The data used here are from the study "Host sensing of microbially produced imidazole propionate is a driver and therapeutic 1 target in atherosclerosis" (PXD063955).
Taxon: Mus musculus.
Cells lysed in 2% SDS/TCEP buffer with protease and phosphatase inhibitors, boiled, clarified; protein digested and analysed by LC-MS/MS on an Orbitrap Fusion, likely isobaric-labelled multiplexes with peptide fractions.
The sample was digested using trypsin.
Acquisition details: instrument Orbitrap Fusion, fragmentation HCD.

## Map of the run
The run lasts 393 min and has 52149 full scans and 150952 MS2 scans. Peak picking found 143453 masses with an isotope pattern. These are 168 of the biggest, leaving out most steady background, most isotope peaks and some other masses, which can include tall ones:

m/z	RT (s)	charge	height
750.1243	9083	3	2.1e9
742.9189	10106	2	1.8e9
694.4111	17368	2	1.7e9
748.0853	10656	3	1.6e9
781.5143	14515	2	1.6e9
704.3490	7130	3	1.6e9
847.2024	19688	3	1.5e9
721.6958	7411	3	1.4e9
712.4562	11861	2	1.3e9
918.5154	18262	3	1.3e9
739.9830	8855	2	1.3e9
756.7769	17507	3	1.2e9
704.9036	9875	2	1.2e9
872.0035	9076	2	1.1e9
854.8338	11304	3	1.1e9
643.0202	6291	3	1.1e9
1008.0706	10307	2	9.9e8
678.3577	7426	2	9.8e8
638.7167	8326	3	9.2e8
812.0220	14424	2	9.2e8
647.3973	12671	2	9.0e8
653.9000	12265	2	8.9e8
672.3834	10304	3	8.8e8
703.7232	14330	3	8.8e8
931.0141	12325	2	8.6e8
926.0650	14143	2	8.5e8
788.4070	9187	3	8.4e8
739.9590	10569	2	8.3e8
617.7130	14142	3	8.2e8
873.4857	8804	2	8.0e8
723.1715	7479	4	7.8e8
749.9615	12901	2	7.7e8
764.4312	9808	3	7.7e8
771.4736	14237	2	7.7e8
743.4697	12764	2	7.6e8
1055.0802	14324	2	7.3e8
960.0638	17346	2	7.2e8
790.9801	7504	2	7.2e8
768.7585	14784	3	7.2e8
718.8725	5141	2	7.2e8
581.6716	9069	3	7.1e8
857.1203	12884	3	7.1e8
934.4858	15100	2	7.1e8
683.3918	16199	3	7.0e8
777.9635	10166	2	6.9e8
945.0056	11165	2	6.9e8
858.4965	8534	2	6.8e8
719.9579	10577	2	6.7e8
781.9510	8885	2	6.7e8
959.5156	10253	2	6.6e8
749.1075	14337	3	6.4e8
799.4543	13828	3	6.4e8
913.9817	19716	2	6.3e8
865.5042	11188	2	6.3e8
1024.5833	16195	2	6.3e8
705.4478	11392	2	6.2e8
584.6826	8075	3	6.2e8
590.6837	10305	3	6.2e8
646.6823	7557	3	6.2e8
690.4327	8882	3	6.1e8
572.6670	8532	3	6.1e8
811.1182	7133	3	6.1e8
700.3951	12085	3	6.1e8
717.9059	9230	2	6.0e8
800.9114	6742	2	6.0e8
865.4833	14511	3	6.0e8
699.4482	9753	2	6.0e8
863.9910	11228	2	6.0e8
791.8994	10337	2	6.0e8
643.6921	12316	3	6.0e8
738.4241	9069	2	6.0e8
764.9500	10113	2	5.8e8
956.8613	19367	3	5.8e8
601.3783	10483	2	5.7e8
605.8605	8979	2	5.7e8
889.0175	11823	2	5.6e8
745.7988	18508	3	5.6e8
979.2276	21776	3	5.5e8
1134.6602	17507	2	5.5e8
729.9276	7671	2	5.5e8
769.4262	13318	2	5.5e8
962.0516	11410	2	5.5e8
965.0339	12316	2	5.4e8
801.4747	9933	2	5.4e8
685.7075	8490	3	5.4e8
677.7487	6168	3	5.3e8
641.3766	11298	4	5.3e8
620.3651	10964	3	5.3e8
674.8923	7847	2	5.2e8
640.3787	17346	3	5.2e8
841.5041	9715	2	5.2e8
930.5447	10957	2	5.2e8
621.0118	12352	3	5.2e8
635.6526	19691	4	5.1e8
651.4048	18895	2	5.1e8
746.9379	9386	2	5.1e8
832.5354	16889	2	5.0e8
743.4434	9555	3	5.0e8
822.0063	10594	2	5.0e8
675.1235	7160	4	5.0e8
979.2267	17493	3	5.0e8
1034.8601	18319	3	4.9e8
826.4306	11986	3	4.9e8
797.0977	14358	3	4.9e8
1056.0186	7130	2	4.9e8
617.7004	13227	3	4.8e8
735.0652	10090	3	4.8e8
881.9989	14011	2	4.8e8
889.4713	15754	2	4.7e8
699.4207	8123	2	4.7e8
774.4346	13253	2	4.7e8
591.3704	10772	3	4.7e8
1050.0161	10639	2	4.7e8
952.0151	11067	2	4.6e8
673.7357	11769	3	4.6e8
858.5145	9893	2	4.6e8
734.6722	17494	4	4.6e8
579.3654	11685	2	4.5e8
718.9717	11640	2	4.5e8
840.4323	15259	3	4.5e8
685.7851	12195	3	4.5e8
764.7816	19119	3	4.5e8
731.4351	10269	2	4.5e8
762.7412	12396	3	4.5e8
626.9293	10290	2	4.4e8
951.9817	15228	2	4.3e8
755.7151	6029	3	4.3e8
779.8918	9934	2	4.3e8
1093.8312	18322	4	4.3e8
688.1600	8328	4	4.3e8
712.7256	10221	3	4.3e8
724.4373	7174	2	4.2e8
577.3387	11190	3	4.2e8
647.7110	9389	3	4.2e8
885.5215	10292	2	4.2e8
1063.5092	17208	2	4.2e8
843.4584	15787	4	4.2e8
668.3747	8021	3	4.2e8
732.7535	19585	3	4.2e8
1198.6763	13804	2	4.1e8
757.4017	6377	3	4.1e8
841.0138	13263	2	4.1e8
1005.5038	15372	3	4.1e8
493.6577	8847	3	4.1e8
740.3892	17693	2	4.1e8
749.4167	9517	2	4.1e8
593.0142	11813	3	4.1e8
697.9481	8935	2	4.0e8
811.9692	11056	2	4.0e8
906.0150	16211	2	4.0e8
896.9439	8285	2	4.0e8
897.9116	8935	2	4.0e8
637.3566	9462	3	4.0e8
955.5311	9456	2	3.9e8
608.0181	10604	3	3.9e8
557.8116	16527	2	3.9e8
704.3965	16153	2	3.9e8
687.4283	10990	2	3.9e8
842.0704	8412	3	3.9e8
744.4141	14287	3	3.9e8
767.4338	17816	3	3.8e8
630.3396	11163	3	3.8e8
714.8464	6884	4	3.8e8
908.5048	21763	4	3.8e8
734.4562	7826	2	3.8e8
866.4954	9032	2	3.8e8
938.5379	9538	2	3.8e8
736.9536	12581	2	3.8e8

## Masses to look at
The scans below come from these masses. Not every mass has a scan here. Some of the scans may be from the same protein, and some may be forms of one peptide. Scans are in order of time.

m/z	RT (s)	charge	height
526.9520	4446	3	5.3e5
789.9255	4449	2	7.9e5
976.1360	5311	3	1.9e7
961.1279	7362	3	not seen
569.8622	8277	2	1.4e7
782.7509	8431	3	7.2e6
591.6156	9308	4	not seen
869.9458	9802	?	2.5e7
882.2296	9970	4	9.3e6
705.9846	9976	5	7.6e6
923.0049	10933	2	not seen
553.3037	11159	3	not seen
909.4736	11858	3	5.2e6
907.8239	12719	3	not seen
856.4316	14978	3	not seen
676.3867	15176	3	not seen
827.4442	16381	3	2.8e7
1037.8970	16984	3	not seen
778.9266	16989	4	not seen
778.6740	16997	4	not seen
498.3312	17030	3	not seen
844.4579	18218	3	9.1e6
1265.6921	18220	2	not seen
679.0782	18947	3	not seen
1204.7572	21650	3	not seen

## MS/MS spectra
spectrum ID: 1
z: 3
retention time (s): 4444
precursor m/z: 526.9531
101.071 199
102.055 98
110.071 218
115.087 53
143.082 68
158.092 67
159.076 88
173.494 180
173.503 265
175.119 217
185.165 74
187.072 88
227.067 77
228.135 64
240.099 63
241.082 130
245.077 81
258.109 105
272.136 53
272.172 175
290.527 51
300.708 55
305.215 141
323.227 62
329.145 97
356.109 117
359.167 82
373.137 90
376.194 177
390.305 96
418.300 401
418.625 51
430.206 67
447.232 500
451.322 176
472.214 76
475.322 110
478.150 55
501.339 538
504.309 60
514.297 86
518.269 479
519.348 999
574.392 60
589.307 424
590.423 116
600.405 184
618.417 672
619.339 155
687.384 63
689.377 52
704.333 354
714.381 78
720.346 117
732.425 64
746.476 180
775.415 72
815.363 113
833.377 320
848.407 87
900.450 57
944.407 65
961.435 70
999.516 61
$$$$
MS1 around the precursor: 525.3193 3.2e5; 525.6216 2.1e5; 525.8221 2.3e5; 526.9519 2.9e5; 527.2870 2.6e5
Ions assigned:
175.119,y1
376.194,y3
447.232,y4
518.269,y5
589.307,y6
704.333,y7
833.377,y8
961.435,y9
418.300,b1
519.348,b2
618.417,b3
746.476,b4
158.092,y1-NH3
272.136,y2-NH3
359.167,y3-NH3
430.206,y4-NH3
815.363,y8-H2O
944.407,y9-NH3
472.214,y9-H2O++
501.339,b2-H2O
600.405,b3-H2O
390.305,a1
590.423,a3
115.087,internal AA-CO
143.082,internal AA
159.076,internal AS
187.072,internal DA
227.067,internal ED-H2O
228.135,internal VQ
240.099,internal QE-H2O
245.077,internal ED
258.109,internal QE
329.145,internal DAAA
373.137,internal QED
101.071,immonium Q
102.055,immonium E
305.215,cleaved tag
Best candidate: (tmtpro)-LTVQEDAAASNR [0.99]
Source protein: Glutathione S-transferase C-terminal domain-containing protein (Gstcd, Q5RL51)

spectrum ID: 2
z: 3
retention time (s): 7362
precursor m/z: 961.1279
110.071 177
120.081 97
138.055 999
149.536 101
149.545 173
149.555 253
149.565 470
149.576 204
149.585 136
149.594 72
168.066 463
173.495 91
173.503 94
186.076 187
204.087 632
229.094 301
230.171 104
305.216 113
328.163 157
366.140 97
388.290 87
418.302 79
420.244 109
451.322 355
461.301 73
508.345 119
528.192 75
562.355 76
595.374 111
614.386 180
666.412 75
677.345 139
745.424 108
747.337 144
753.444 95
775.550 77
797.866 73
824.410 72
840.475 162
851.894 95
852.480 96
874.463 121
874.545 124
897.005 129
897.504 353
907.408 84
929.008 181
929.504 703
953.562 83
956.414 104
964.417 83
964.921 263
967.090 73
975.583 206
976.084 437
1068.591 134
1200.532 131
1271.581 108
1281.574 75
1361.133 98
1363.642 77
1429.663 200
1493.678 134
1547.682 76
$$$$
Ions assigned:
451.322,y1
508.345,y2
595.374,y3
666.412,y4
753.444,y5
840.475,y6
953.562,y7
1068.591,y8
420.244,b1
677.345,b3
824.410,b4
1200.532,b8
1271.581,b9
1547.682,b11
964.417,b14++
110.071,immonium H
120.081,immonium F
305.216,cleaved tag
964.921,b14++ iso1
Best candidate: (tmtpro)-DQEFSSSDAFEHQDISSASGK(tmtpro) selected as M+1 [0.60]; or (tmtpro)-DQEFSSSDAFEHQ(deam)DISSASGK(tmtpro) [0.35]
Source protein: Protein prune homolog 2 (Prune2, Q52KR3)

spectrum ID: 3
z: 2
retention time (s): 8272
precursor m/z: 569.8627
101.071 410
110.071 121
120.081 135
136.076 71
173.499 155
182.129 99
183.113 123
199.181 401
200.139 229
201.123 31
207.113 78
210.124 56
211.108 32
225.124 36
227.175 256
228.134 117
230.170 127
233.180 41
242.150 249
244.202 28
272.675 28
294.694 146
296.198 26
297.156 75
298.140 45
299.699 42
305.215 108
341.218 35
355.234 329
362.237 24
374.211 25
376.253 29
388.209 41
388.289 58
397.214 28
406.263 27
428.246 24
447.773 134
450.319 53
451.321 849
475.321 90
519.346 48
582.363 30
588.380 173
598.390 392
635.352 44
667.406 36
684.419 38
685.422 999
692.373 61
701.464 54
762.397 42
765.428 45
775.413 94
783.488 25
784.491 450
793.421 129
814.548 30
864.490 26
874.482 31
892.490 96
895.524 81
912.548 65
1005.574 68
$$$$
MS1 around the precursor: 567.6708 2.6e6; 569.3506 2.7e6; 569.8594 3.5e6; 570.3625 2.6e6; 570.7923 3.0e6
Ions assigned:
451.321,y1
598.390,y2
685.422,y3
784.491,y4
912.548,y5
227.175,b2
355.234,b3
667.406,y3-H2O
895.524,y5-NH3
447.773,y5-H2O++
199.181,a2
200.139,internal QV-CO
228.134,internal QV
242.150,internal LQ
341.218,internal LQV
101.071,immonium Q
120.081,immonium F
305.215,cleaved tag
Best candidate: ILQVSFK(tmtpro) [0.98]
Source protein: ELAV-like protein 1 (Elavl1, P70372)

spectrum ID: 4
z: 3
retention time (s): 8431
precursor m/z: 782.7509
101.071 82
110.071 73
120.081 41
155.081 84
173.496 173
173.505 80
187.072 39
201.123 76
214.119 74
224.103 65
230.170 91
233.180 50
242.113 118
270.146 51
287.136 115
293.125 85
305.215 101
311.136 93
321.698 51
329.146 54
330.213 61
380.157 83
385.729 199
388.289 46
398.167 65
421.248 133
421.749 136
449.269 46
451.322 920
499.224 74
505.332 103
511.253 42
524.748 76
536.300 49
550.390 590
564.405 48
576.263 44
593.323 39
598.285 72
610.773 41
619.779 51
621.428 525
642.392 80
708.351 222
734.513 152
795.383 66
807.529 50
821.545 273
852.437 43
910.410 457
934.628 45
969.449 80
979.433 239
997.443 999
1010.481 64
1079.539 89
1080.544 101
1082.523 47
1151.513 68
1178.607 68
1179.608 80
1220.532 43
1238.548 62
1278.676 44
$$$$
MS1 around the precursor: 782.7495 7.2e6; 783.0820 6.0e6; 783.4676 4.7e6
Ions assigned:
451.322,y1
550.390,y2
621.428,y3
734.513,y4
821.545,y5
934.628,y6
449.269,b2
536.300,b3
593.323,b4
708.351,b5
795.383,b6
910.410,b7
997.443,b8
1151.513,b10
1238.548,b11
979.433,b8-H2O
1220.532,b11-H2O
969.449,a8
155.081,internal PG
201.123,internal SL
224.103,internal SPG-H2O
242.113,internal SPG
329.146,internal SPGS
305.215,cleaved tag
Best candidate: (tmtpro)-GSSGDSDSPGSSSLSLAVK(tmtpro) [0.99]
Source protein: SH3 and PX domain-containing protein 2A (Sh3pxd2a, O89032)

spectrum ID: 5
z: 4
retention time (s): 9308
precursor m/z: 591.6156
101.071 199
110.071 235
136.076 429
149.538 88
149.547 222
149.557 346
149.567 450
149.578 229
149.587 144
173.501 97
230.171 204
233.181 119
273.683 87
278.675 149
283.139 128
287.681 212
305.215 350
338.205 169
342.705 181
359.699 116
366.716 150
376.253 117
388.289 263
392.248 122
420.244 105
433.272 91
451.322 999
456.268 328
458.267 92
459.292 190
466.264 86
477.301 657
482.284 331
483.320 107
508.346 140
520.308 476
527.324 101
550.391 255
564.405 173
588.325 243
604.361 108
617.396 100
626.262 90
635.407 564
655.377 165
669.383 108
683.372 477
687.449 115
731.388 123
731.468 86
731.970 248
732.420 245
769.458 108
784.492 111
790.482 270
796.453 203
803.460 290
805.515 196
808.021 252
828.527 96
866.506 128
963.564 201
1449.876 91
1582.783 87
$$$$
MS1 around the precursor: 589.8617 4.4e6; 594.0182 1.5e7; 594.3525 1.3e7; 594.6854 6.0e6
Ions assigned:
451.322,y1
508.346,y2
769.458,y5
866.506,y6
963.564,y7
482.284,y7++
790.482,y10++
527.324,y10+++
376.253,b1
477.301,b2
784.492,b5
459.292,b2-H2O
617.396,internal PSK(tmtpro)
305.215,cleaved tag
Best candidate: (tmtpro)-ATPPIPSK(tmtpro)PPGGFGK(tmtpro) [0.99]
Source protein: SH3 and PX domain-containing protein 2A (Sh3pxd2a, O89032)
Looks chimeric with: (tmtpro)-DLAAGAVPANLK(tmtpro)PSK(tmtpro)/4 at m/z 591.87, with b3 604.361, y3 635.407, b5 732.420, b6 803.460

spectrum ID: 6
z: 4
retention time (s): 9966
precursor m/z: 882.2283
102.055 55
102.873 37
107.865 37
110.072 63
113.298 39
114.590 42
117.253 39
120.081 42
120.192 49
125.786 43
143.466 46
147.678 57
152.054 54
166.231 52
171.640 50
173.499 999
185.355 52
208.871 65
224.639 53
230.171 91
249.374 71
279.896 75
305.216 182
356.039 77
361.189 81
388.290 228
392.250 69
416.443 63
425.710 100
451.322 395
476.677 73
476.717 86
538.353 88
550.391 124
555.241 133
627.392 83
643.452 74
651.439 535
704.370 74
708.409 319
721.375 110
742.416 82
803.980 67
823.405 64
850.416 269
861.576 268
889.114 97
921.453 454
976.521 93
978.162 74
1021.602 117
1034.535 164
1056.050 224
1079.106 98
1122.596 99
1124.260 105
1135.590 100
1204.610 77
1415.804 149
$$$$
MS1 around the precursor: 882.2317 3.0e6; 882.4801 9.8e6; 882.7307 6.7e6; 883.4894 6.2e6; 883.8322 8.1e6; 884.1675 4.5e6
Ions assigned:
451.322,y1
550.391,y2
651.439,y3
861.576,y5
1415.804,y11
708.409,y11++
1021.602,y14++
1079.106,y15++
392.250,b1
721.375,b4
850.416,b5
921.453,b6
1034.535,b7
1135.590,b8
1056.050,b14++
704.370,b14+++
889.114,b20+++
1204.610,b9-H2O
555.241,internal PPGSSE
627.392,internal GHK(tmtpro)
742.416,internal N(deam)GHK(tmtpro)
102.055,immonium E
110.072,immonium H
120.081,immonium F
305.216,cleaved tag
Best candidate: (tmtpro)-SEAEEAITSFN(deam)GHK(tmtpro)PPGSSEPITVK(tmtpro) [0.95]
Source protein: ELAV-like protein 1 (Elavl1, P70372)

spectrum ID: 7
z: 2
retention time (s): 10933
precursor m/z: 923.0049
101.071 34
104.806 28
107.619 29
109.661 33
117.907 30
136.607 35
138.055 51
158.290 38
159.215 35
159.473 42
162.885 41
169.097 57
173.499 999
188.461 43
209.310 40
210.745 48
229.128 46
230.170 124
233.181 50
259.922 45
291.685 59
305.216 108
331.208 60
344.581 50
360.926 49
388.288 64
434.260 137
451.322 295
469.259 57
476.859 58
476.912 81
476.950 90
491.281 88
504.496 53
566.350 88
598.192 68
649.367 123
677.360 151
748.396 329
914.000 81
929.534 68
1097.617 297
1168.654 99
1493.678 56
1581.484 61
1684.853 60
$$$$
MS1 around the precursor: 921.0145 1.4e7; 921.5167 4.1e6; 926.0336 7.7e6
Ions assigned:
451.322,y1
566.350,y2
929.534,y5
1097.617,y7
1168.654,y8
434.260,b1
491.281,b2
677.360,b3
748.396,b4
649.367,a3
914.000,parent-H2O++
305.216,cleaved tag
Best candidate: (tmtpro)-EGWAPASYIDK(tmtpro) [0.99]
Source protein: SH3 and PX domain-containing protein 2A (Sh3pxd2a, O89032)

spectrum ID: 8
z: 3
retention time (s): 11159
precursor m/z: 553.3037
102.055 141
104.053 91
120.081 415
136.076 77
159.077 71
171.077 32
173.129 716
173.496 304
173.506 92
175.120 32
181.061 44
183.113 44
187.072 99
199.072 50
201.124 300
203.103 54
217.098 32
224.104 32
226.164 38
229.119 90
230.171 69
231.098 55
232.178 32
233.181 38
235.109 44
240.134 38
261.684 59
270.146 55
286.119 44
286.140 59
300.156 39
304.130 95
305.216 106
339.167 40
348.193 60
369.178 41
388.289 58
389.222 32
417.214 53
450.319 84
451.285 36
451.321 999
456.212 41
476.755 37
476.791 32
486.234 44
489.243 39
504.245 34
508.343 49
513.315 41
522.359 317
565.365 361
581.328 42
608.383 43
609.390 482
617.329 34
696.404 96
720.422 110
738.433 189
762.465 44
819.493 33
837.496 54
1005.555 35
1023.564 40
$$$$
Ions assigned:
451.321,y1
226.164,y1++
522.359,y2
261.684,y2++
609.390,y3
738.433,y4
837.496,y5
1023.564,y7
201.124,b2
348.193,b3
720.422,y4-H2O
819.493,y5-H2O
1005.555,y7-H2O
183.113,b2-H2O
417.214,b4-H2O
504.245,b5-H2O
617.329,b6-H2O
173.129,a2
159.077,internal SA
187.072,internal GE
217.098,internal FS-H2O
229.119,internal EV
235.109,internal FS
286.140,internal GEV
300.156,internal IGE
102.055,immonium E
120.081,immonium F
305.216,cleaved tag
Best candidate: SLFSSIGEVESAK(tmtpro) [0.99]
Source protein: ELAV-like protein 1 (Elavl1, P70372)

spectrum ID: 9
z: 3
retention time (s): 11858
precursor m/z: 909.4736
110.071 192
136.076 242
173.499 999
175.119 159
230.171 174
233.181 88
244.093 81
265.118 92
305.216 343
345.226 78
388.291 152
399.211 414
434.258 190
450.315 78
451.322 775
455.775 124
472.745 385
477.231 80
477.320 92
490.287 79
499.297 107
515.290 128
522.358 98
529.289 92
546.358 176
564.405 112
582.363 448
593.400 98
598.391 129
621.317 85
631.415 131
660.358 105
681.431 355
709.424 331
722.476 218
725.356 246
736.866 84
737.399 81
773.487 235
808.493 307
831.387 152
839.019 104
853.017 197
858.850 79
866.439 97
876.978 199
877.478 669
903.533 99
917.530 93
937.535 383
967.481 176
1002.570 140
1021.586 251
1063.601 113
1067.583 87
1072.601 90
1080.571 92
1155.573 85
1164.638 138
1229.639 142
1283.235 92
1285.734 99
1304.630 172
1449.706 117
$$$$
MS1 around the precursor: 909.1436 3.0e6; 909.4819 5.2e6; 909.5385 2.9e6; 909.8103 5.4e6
Ions assigned:
451.322,y1
564.405,y2
722.476,y4
1067.583,y7
1164.638,y8
434.258,b1
660.358,b3
399.211,b4++
472.745,b5++
529.289,b6++
1449.706,b10
725.356,b10++
110.071,immonium H
136.076,immonium Y
305.216,cleaved tag
Best candidate: (tmtpro)-EPEHFLYGGDLPSEESALK(tmtpro) [0.90]
Source protein: Protein prune homolog 2 (Prune2, Q52KR3)

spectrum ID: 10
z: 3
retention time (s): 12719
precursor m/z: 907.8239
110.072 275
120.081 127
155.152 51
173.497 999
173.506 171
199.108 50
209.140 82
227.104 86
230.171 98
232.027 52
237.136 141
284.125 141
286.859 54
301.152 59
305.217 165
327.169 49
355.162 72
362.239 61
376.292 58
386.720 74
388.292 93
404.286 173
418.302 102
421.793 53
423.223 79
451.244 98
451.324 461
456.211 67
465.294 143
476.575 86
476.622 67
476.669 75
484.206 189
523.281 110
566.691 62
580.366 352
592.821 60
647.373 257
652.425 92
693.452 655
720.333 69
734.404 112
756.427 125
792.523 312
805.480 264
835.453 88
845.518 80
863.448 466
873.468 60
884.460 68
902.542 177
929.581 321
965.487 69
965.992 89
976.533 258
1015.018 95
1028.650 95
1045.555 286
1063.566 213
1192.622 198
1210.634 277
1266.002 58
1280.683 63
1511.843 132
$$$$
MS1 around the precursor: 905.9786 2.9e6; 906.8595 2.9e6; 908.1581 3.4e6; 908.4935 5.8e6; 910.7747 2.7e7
Ions assigned:
451.324,y1
580.366,y2
693.452,y3
792.523,y4
929.581,y5
465.294,y5++
1028.650,y6
1511.843,y11
756.427,y11++
404.286,b1
647.373,b3
734.404,b4
863.448,b5
976.533,b6
1063.566,b7
1210.634,b8
965.487,b15++
1015.018,b16++
1045.555,b7-H2O
1192.622,b8-H2O
376.292,a1
835.453,a5
199.108,internal PE-CO
209.140,internal VH-CO
227.104,internal PE
237.136,internal VH
284.125,internal PEG
355.162,internal PEGA
484.206,internal PEGAE
110.072,immonium H
120.081,immonium F
305.217,cleaved tag
965.992,b15++ iso1
Best candidate: (tmtpro)-VQDSEISFPEGAEVHVLEK(tmtpro) [0.99]
Source protein: SH3 and PX domain-containing protein 2A (Sh3pxd2a, O89032)

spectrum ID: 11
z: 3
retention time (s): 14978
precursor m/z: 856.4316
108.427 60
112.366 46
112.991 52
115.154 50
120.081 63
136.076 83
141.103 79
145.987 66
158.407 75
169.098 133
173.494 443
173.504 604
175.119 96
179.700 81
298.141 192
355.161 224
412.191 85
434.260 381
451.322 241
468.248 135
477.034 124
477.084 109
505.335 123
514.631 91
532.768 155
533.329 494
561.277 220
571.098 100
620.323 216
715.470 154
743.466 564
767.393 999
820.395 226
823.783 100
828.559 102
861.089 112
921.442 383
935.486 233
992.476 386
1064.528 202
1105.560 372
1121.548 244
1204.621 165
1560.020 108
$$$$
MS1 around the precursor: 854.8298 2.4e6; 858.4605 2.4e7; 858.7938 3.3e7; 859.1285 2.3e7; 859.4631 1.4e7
Ions assigned:
175.119,y1
820.395,y7
921.442,y8
992.476,y9
1105.560,y10
1204.621,y11
620.323,b3
767.393,b4
935.486,b6
1064.528,b7
1121.548,b8
298.141,internal PAE
355.161,internal PAEG
468.248,internal PAEGL
120.081,immonium F
Best candidate: (tmtpro)-DAEFPAEGLEVLATSSQQSQR [0.90]
Source protein: Protein prune homolog 2 (Prune2, Q52KR3)

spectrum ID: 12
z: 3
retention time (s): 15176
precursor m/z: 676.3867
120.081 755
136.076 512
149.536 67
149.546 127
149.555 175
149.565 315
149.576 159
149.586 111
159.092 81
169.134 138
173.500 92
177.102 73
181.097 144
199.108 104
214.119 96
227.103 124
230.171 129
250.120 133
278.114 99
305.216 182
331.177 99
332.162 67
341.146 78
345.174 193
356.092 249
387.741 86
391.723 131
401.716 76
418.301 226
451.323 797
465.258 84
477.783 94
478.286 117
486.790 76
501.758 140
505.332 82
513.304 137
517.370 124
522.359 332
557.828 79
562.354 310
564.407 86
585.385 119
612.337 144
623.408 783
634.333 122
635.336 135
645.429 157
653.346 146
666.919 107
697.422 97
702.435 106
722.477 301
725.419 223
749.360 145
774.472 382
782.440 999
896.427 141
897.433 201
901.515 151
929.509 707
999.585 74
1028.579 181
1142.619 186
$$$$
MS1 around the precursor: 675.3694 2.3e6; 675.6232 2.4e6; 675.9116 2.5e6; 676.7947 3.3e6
Ions assigned:
451.323,y1
522.359,y2
623.408,y3
722.477,y4
999.585,y6
505.332,b2
562.354,b3
725.419,b4
782.440,b5
929.509,b6
1028.579,b7
1142.619,b8
697.422,a4
901.515,a6
214.119,internal VN
250.120,internal NY-CO
278.114,internal NY
120.081,immonium F
136.076,immonium Y
305.216,cleaved tag
Best candidate: (tmtpro)-SLGYGFVNYVTAK(tmtpro) [0.98]
Source protein: ELAV-like protein 1 (Elavl1, P70372)

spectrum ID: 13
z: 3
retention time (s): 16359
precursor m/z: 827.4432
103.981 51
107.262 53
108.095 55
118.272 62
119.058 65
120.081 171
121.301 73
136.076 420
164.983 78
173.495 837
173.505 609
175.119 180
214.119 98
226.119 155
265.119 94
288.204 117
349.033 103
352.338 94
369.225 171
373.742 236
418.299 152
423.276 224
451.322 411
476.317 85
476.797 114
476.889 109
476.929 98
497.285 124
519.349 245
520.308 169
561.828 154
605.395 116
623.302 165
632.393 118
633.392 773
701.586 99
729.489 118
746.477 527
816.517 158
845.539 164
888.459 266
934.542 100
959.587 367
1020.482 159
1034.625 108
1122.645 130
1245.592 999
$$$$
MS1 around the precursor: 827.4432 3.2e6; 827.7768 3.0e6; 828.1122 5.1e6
Ions assigned:
175.119,y1
288.204,y2
1020.482,y8
1245.592,y10
623.302,y10++
520.308,b2
633.392,b3
746.477,b4
845.539,b5
959.587,b6
1122.645,b7
605.395,a3
214.119,internal VN
226.119,internal PQ
136.076,immonium Y
Best candidate: (tmtpro)-TNLIVNYLPQNMTQEELR [0.99]
Source protein: ELAV-like protein 1 (Elavl1, P70372)

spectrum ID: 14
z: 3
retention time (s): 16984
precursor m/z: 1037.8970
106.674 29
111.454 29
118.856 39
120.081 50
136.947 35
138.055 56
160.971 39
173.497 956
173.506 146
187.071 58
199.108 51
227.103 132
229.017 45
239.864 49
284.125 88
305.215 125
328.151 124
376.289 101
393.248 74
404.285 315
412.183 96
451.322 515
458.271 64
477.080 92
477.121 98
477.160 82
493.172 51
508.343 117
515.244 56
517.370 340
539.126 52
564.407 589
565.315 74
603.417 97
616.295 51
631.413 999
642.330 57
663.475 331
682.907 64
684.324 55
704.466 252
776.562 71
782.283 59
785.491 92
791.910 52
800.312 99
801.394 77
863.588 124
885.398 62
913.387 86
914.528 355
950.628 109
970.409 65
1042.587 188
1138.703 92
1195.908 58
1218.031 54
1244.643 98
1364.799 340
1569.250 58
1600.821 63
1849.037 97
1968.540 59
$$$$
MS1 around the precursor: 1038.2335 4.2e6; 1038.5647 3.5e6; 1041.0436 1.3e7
Ions assigned:
451.322,y1
564.407,y2
663.475,y3
776.562,y4
863.588,y5
950.628,y6
1138.703,y8
1364.799,y10
682.907,y10++
404.285,b1
517.370,b2
631.413,b3
785.491,b5
914.528,b6
1042.587,b7
1244.643,b9
1600.821,b13
376.289,a1
603.417,a3
187.071,internal GE
199.108,internal PE-CO
227.103,internal PE
284.125,internal PGE
328.151,internal PET
412.183,internal PGEQ
120.081,immonium F
305.215,cleaved tag
Best candidate: (tmtpro)-VINPGEQSDGELGFPETSSSLVLK(tmtpro) [0.99]
Source protein: Protein prune homolog 2 (Prune2, Q52KR3)

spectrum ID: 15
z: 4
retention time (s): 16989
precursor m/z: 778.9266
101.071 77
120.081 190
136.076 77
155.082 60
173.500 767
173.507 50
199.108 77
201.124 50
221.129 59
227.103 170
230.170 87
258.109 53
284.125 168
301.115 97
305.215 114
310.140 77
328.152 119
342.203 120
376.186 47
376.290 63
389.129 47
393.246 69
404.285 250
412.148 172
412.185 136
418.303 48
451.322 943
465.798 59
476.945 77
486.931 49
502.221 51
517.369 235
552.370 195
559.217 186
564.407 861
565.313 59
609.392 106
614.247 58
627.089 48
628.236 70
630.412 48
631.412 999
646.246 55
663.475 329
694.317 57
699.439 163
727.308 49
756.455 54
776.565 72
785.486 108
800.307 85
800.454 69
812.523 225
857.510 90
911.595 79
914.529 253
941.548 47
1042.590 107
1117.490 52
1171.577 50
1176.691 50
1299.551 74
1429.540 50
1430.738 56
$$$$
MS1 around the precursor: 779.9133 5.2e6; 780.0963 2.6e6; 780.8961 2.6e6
Ions assigned:
451.322,y1
564.407,y2
663.475,y3
776.565,y4
404.285,b1
517.369,b2
631.412,b3
785.486,b5
914.529,b6
1042.590,b7
376.290,a1
155.082,internal PG
199.108,internal PE-CO
201.124,internal SL
227.103,internal PE
258.109,internal EQ
284.125,internal PGE
310.140,internal PET-H2O
328.152,internal PET
412.185,internal PGEQ
614.247,internal PGEQSD
101.071,immonium Q
120.081,immonium F
305.215,cleaved tag
Best candidate: (tmtpro)-VINPGEQSDGELGFPETSSSLVLK(tmtpro) selected as M+1 [0.90]
Source protein: Protein prune homolog 2 (Prune2, Q52KR3)

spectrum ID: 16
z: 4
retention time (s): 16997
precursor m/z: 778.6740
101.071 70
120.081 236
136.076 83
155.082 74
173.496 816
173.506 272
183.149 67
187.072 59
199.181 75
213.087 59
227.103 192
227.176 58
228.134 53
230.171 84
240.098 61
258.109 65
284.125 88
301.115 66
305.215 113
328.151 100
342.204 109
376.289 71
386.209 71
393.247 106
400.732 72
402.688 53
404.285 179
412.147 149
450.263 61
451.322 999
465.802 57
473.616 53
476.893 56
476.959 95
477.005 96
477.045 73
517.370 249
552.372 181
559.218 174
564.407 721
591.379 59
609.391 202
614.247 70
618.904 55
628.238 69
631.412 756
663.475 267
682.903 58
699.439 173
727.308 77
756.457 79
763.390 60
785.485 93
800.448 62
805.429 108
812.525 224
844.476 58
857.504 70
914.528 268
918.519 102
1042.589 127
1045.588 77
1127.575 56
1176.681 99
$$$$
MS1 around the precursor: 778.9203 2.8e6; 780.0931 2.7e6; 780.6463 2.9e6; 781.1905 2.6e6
Same neutral mass as scan 14, in a different charge state and at about the same time. The peaks in common include that scan's b3, b5, b6, b7, y1, y2, y3 and y10++.
Ions assigned:
451.322,y1
564.407,y2
663.475,y3
682.903,y10++
404.285,b1
517.370,b2
631.412,b3
785.485,b5
914.528,b6
1042.589,b7
376.289,a1
155.082,internal PG
187.072,internal GE
227.103,internal PE
228.134,internal IN
240.098,internal EQ-H2O
258.109,internal EQ
284.125,internal PGE
328.151,internal PET
614.247,internal PGEQSD
101.071,immonium Q
120.081,immonium F
305.215,cleaved tag
Best candidate: (tmtpro)-VINPGEQSDGELGFPETSSSLVLK(tmtpro) [0.90]
Source protein: Protein prune homolog 2 (Prune2, Q52KR3)

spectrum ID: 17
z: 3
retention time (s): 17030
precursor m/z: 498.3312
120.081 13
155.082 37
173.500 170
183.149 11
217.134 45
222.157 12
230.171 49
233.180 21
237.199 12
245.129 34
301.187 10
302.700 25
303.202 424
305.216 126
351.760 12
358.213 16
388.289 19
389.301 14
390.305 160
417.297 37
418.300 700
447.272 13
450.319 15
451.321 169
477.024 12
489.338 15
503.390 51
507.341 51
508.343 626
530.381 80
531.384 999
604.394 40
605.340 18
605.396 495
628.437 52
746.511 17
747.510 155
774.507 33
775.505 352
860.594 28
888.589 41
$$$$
Ions assigned:
451.321,y1
508.343,y2
605.396,y3
303.202,y3++
418.300,b1
531.384,b2
628.437,b3
775.505,b4
888.589,b5
390.305,a1
503.390,a2
747.510,a4
860.594,a5
155.082,internal PG
217.134,internal PF-CO
245.129,internal PF
358.213,internal IPF
120.081,immonium F
305.216,cleaved tag
Best candidate: (tmtpro)-IIPFLPGK(tmtpro) [0.99]
Source protein: SH3 and PX domain-containing protein 2A (Sh3pxd2a, O89032) (or a close relative)

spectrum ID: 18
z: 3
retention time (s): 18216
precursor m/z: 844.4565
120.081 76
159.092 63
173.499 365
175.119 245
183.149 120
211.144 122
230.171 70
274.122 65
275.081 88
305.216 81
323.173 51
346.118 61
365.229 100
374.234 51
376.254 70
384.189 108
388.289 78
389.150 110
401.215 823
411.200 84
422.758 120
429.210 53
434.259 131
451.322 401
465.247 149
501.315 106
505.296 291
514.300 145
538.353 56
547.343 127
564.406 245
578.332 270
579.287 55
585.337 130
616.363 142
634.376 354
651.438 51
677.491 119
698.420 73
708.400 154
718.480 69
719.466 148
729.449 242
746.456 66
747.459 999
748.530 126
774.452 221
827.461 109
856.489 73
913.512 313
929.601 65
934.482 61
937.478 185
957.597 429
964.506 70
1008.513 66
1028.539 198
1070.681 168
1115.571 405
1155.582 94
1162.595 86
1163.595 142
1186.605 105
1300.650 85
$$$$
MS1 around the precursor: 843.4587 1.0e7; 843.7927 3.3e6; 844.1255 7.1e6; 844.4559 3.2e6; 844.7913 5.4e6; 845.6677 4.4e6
Ions assigned:
175.119,y1
401.215,y3
514.300,y4
585.337,y5
698.420,y6
856.489,y8
913.512,y9
1028.539,y10
1115.571,y11
1186.605,y12
1300.650,y13
434.259,b1
547.343,b2
634.376,b3
747.459,b4
957.597,b6
1070.681,b7
384.189,y3-NH3
616.363,b3-H2O
729.449,b4-H2O
719.466,a4
929.601,a6
183.149,internal LP-CO
211.144,internal LP
274.122,internal LC(cam)
275.081,internal C(cam)N
346.118,internal C(cam)NA
305.216,cleaved tag
Best candidate: (tmtpro)-EISLPILC(cam)NASN(deam)GSALAIPER selected as M+1 [0.90]
Source protein: SH3 and PX domain-containing protein 2A (Sh3pxd2a, O89032)

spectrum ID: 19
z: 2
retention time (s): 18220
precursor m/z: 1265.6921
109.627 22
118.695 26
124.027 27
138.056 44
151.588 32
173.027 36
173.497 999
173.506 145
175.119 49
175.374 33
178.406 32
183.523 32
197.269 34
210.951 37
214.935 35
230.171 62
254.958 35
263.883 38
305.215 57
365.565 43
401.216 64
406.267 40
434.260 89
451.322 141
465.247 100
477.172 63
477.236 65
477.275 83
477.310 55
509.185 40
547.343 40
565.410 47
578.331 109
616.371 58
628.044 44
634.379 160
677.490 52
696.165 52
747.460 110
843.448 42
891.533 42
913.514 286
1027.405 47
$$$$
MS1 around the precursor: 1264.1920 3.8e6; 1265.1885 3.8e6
Ions assigned:
175.119,y1
401.216,y3
913.514,y9
843.448,y16++
434.260,b1
547.343,b2
634.379,b3
747.460,b4
616.371,b3-H2O
406.267,a1
305.215,cleaved tag
Best candidate: (tmtpro)-EISLPILC(cam)NASNGSALAIPER selected as M+1 [0.70]; or (tmtpro)-EISLPILC(cam)NASN(deam)GSALAIPER [0.15]
Source protein: SH3 and PX domain-containing protein 2A (Sh3pxd2a, O89032)

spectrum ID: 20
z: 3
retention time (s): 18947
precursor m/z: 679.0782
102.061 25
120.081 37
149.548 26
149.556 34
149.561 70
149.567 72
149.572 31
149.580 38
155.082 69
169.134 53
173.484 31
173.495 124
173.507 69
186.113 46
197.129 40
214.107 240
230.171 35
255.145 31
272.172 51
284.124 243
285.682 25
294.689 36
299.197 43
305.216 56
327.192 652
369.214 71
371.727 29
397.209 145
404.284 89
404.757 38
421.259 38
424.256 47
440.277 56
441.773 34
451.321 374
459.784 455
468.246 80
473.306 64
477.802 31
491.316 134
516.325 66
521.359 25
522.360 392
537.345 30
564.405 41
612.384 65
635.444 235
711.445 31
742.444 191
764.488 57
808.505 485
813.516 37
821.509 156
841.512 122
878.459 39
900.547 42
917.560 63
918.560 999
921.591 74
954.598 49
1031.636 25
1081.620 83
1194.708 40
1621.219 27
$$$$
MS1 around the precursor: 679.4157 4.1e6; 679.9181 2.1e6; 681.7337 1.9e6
Ions assigned:
272.172,y2
612.384,y5
808.505,y7
404.757,y7++
921.591,y8
1081.620,y9
1194.708,y10
404.284,b1
491.316,b2
742.444,b5
841.512,b6
954.598,b7
255.145,y2-NH3
473.306,b2-H2O
813.516,a6
424.256,internal PVLN
537.345,internal PVLNI
305.216,cleaved tag
Best candidate: (tmtpro)-VSPPGVLC(cam)LPVLNIPR [0.90]
Source protein: Protein prune homolog 2 (Prune2, Q52KR3)

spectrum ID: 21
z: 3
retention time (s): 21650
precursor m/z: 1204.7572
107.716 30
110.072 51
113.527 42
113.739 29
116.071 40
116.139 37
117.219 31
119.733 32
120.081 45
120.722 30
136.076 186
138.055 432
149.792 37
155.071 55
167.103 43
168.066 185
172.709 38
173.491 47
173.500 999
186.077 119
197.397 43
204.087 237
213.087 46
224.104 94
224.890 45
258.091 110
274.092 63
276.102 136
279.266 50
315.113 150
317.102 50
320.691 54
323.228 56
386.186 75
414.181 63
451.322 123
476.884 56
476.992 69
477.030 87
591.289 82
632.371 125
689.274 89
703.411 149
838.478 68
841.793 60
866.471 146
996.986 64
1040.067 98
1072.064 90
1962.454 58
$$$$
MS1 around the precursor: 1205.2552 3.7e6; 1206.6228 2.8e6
Ions assigned: no ion series assigned
Best candidate: unidentified

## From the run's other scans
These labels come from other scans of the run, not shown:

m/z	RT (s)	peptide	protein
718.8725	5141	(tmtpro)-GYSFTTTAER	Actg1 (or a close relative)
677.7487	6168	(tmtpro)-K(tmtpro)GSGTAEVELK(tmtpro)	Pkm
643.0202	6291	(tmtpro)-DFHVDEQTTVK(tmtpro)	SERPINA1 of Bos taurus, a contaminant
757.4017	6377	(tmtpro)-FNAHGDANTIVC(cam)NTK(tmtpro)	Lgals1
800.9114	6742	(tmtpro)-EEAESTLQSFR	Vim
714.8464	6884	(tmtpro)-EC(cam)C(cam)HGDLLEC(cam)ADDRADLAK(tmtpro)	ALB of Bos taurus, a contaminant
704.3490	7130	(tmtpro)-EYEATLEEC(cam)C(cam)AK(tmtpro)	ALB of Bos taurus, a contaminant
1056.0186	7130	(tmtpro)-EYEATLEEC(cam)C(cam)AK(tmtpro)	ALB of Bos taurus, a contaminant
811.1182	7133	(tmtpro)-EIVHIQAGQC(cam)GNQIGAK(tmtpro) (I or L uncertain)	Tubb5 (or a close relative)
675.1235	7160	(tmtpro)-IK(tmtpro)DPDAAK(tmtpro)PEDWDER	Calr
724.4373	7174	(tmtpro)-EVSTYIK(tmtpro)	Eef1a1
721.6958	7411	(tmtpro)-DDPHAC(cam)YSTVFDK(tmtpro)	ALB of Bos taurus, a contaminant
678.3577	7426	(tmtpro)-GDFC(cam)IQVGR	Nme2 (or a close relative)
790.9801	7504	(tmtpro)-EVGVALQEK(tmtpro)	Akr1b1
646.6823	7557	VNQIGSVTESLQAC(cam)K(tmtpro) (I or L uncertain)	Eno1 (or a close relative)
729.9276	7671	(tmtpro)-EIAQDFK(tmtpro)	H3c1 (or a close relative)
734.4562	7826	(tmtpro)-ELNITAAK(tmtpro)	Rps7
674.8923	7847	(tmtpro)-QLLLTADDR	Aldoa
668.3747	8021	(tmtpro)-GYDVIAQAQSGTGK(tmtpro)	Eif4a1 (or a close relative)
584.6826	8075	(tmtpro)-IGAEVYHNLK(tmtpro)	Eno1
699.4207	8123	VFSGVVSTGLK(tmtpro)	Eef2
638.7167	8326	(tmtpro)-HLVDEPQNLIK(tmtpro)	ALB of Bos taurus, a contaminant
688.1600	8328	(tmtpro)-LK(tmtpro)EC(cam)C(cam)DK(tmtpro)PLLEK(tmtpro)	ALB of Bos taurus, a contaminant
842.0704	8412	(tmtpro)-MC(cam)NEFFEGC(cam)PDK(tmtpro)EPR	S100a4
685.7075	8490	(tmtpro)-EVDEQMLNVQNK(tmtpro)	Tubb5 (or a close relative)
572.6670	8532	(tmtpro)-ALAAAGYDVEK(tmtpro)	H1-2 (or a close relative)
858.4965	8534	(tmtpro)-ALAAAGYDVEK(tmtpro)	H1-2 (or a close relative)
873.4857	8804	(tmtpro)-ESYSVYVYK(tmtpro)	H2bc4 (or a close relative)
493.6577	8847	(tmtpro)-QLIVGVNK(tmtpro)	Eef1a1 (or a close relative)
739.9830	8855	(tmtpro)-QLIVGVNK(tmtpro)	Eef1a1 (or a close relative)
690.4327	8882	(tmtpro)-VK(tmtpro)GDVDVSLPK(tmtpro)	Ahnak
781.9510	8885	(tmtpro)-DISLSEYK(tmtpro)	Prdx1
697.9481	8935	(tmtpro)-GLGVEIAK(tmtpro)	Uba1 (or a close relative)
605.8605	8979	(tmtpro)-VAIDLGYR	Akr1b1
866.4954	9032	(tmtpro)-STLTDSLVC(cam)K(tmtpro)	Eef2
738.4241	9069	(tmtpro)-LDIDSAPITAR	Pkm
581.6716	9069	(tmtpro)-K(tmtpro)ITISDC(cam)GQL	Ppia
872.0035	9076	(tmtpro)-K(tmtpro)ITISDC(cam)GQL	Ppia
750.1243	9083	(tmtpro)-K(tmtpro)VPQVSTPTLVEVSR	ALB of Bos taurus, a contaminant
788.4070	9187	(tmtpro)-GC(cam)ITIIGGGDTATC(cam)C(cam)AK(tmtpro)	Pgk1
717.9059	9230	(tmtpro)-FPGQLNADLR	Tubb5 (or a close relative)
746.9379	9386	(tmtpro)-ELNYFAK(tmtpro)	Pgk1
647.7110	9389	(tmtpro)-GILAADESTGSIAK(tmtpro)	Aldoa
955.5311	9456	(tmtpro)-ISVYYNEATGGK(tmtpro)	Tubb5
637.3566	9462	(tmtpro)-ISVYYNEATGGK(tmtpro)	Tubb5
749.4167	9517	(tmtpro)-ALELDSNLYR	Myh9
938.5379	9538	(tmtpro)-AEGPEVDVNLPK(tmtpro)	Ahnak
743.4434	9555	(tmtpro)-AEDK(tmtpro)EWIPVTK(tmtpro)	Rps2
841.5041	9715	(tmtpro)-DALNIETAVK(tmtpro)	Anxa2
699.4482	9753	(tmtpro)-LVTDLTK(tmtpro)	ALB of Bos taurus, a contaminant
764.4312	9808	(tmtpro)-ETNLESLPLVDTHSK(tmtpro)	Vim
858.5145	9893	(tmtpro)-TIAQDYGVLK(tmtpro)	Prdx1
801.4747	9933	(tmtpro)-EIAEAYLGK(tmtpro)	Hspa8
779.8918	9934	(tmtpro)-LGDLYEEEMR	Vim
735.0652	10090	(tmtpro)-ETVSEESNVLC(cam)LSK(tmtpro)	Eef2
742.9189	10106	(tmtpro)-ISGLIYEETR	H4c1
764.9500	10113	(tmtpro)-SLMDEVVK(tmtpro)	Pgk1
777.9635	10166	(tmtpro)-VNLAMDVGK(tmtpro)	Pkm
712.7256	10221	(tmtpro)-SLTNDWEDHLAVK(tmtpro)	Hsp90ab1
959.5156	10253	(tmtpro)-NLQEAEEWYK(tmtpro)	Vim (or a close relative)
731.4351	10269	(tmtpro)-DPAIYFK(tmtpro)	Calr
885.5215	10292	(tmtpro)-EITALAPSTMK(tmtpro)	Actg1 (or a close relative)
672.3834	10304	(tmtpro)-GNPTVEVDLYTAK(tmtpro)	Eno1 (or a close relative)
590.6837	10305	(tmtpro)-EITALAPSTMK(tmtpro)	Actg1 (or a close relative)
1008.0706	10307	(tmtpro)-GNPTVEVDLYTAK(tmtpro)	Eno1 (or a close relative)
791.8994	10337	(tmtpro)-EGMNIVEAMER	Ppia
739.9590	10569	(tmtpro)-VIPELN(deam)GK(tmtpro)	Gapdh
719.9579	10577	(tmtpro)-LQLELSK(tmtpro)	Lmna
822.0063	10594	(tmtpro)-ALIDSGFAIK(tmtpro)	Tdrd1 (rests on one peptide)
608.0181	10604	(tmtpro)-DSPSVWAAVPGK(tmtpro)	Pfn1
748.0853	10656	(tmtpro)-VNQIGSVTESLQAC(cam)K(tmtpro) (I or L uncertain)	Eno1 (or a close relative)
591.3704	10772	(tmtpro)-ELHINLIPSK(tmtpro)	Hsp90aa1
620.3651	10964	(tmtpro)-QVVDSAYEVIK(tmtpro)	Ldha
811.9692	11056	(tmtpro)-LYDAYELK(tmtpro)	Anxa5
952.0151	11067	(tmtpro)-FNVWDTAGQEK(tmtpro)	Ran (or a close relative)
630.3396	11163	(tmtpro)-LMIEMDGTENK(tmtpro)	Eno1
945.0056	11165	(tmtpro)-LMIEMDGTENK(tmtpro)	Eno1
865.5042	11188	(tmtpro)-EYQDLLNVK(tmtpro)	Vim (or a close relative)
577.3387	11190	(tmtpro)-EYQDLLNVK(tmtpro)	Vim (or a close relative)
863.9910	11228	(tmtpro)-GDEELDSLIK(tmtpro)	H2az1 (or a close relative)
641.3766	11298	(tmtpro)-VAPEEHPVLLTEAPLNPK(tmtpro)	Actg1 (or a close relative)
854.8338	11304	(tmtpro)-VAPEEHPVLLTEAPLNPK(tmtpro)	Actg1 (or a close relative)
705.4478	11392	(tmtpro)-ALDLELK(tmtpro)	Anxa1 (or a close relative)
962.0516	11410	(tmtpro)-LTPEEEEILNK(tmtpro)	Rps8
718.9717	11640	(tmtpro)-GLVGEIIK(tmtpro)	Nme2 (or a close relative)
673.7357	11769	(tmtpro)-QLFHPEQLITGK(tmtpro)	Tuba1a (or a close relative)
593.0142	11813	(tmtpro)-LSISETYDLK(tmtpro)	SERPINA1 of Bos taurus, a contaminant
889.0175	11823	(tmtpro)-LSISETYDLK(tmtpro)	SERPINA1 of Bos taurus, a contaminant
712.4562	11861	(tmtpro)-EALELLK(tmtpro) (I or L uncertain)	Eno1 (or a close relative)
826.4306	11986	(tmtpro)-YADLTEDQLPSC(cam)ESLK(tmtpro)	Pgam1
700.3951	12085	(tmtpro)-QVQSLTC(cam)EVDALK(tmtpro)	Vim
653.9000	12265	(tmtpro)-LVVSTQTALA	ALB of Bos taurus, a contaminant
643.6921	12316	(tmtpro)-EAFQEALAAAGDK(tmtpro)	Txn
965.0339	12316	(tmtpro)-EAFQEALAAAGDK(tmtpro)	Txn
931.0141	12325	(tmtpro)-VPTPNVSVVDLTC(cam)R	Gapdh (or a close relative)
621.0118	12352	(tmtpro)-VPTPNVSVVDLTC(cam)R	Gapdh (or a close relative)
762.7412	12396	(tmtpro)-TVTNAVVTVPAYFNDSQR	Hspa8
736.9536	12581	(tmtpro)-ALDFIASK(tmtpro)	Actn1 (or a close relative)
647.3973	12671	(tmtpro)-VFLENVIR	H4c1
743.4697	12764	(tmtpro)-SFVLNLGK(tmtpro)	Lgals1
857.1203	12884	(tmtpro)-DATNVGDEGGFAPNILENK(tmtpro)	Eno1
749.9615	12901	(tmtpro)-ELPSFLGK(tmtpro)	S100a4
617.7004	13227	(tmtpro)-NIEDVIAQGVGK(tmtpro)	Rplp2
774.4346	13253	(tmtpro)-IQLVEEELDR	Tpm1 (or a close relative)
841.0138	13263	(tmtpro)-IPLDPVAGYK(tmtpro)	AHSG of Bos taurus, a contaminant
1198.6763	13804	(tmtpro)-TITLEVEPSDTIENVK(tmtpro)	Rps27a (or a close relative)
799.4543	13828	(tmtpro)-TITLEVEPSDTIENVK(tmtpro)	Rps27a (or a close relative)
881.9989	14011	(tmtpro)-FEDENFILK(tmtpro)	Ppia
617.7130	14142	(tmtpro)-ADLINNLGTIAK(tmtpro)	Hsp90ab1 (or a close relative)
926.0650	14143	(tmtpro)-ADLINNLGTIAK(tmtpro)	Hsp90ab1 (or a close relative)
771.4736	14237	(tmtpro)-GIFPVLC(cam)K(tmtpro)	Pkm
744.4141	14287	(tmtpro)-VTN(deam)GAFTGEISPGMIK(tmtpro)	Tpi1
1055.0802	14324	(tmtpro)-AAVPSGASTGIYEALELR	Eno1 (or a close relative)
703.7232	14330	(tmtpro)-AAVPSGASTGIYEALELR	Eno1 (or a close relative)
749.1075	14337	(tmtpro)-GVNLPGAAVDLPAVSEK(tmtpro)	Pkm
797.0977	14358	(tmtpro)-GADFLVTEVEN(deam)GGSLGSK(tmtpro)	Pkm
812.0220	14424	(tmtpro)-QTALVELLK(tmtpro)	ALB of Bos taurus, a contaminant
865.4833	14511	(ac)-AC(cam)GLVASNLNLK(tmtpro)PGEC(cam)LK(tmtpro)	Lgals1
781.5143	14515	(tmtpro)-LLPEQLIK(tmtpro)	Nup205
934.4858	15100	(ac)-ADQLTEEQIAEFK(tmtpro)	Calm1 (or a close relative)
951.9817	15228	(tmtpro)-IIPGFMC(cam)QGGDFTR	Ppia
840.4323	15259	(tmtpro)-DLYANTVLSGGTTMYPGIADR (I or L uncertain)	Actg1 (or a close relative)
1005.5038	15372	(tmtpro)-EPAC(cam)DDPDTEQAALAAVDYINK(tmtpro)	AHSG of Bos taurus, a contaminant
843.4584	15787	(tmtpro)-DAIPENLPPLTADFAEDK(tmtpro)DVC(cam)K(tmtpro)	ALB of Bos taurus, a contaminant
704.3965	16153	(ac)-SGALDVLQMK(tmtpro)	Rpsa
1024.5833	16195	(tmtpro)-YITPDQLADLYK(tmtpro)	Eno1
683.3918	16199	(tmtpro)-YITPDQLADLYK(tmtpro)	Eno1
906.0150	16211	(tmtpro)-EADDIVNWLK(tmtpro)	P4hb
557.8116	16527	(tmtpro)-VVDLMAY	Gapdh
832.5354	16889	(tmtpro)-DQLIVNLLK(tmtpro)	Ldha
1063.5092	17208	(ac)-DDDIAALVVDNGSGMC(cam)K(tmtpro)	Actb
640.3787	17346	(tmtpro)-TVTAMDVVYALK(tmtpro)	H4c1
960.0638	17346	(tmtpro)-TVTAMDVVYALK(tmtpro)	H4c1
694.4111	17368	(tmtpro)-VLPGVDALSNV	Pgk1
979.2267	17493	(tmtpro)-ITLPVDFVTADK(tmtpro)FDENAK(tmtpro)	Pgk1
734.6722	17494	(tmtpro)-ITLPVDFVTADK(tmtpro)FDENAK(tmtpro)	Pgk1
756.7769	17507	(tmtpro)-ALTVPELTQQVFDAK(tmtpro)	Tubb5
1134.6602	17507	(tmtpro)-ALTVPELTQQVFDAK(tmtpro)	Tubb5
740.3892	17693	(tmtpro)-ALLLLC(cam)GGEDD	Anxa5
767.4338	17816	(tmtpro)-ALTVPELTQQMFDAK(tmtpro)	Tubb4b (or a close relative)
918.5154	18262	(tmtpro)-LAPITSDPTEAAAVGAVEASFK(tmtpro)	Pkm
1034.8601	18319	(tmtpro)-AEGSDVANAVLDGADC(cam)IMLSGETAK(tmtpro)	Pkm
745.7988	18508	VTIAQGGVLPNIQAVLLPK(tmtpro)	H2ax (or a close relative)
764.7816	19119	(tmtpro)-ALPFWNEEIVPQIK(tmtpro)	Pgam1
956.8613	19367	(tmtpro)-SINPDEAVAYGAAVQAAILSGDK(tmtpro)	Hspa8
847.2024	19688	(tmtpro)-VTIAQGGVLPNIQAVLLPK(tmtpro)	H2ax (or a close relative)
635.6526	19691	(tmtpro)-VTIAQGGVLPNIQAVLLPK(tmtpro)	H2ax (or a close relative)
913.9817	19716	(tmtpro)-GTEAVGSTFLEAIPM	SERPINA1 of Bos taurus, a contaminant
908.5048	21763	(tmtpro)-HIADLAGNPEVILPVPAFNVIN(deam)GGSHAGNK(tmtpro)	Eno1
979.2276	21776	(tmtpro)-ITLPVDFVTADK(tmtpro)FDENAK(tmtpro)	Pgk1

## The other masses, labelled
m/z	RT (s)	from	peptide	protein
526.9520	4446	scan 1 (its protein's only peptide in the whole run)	(tmtpro)-LTVQEDAAASNR	Gstcd (rests on one peptide)
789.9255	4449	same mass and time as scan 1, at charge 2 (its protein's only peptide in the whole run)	(tmtpro)-LTVQEDAAASNR	Gstcd (rests on one peptide)
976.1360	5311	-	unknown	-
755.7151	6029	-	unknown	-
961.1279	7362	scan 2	(tmtpro)-DQEFSSSDAFEHQDISSASGK(tmtpro) selected as M+1 (uncertain)	Prune2
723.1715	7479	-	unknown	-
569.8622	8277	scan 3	ILQVSFK(tmtpro)	Elavl1
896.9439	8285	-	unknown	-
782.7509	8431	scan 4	(tmtpro)-GSSGDSDSPGSSSLSLAVK(tmtpro)	Sh3pxd2a
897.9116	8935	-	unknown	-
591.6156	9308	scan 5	(tmtpro)-ATPPIPSK(tmtpro)PPGGFGK(tmtpro)	Sh3pxd2a
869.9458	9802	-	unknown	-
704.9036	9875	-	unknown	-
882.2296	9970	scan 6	(tmtpro)-SEAEEAITSFN(deam)GHK(tmtpro)PPGSSEPITVK(tmtpro)	Elavl1
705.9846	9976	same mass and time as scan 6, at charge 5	(tmtpro)-SEAEEAITSFN(deam)GHK(tmtpro)PPGSSEPITVK(tmtpro)	Elavl1
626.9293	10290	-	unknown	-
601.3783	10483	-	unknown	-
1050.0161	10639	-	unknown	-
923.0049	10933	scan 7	(tmtpro)-EGWAPASYIDK(tmtpro)	Sh3pxd2a
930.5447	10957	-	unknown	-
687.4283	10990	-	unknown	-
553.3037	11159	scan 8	SLFSSIGEVESAK(tmtpro)	Elavl1
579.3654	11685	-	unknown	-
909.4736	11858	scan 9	(tmtpro)-EPEHFLYGGDLPSEESALK(tmtpro)	Prune2
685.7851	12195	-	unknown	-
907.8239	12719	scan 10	(tmtpro)-VQDSEISFPEGAEVHVLEK(tmtpro)	Sh3pxd2a
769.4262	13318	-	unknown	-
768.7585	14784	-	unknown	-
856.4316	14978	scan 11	(tmtpro)-DAEFPAEGLEVLATSSQQSQR	Prune2
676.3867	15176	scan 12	(tmtpro)-SLGYGFVNYVTAK(tmtpro)	Elavl1
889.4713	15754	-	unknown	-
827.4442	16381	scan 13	(tmtpro)-TNLIVNYLPQNMTQEELR	Elavl1
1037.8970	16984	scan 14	(tmtpro)-VINPGEQSDGELGFPETSSSLVLK(tmtpro)	Prune2
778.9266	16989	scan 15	(tmtpro)-VINPGEQSDGELGFPETSSSLVLK(tmtpro) selected as M+1	Prune2
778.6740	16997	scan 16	(tmtpro)-VINPGEQSDGELGFPETSSSLVLK(tmtpro)	Prune2
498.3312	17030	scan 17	(tmtpro)-IIPFLPGK(tmtpro)	Sh3pxd2a (or a close relative)
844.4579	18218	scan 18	(tmtpro)-EISLPILC(cam)NASN(deam)GSALAIPER selected as M+1	Sh3pxd2a
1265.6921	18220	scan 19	(tmtpro)-EISLPILC(cam)NASNGSALAIPER selected as M+1 (uncertain)	Sh3pxd2a
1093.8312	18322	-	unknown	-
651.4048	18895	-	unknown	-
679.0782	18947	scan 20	(tmtpro)-VSPPGVLC(cam)LPVLNIPR	Prune2
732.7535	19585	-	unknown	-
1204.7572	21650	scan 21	unknown	-

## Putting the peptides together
- Scans 2, 9, 11, 14, 15, 16 and 20: 5 peptides of Protein prune homolog 2 (Prune2, Q52KR3). These scans cover residues 48-63, 127-150, 997-1017, 1353-1373 and 2349-2367 of its 3084 residues.
- Scans 3, 6, 8, 12 and 13: 5 peptides of ELAV-like protein 1 (Elavl1, P70372). These scans cover residues 20-50, 60-72, 158-182 and 314-320 of its 326 residues.
- Scans 4, 5, 7, 10, 17, 18 and 19: 6 peptides of SH3 and PX domain-containing protein 2A (Sh3pxd2a, O89032). These scans cover residues 71-78, 376-396, 493-503, 636-654, 847-865 and 936-950 of its 1124 residues. 1 of the peptides could also come from a close relative.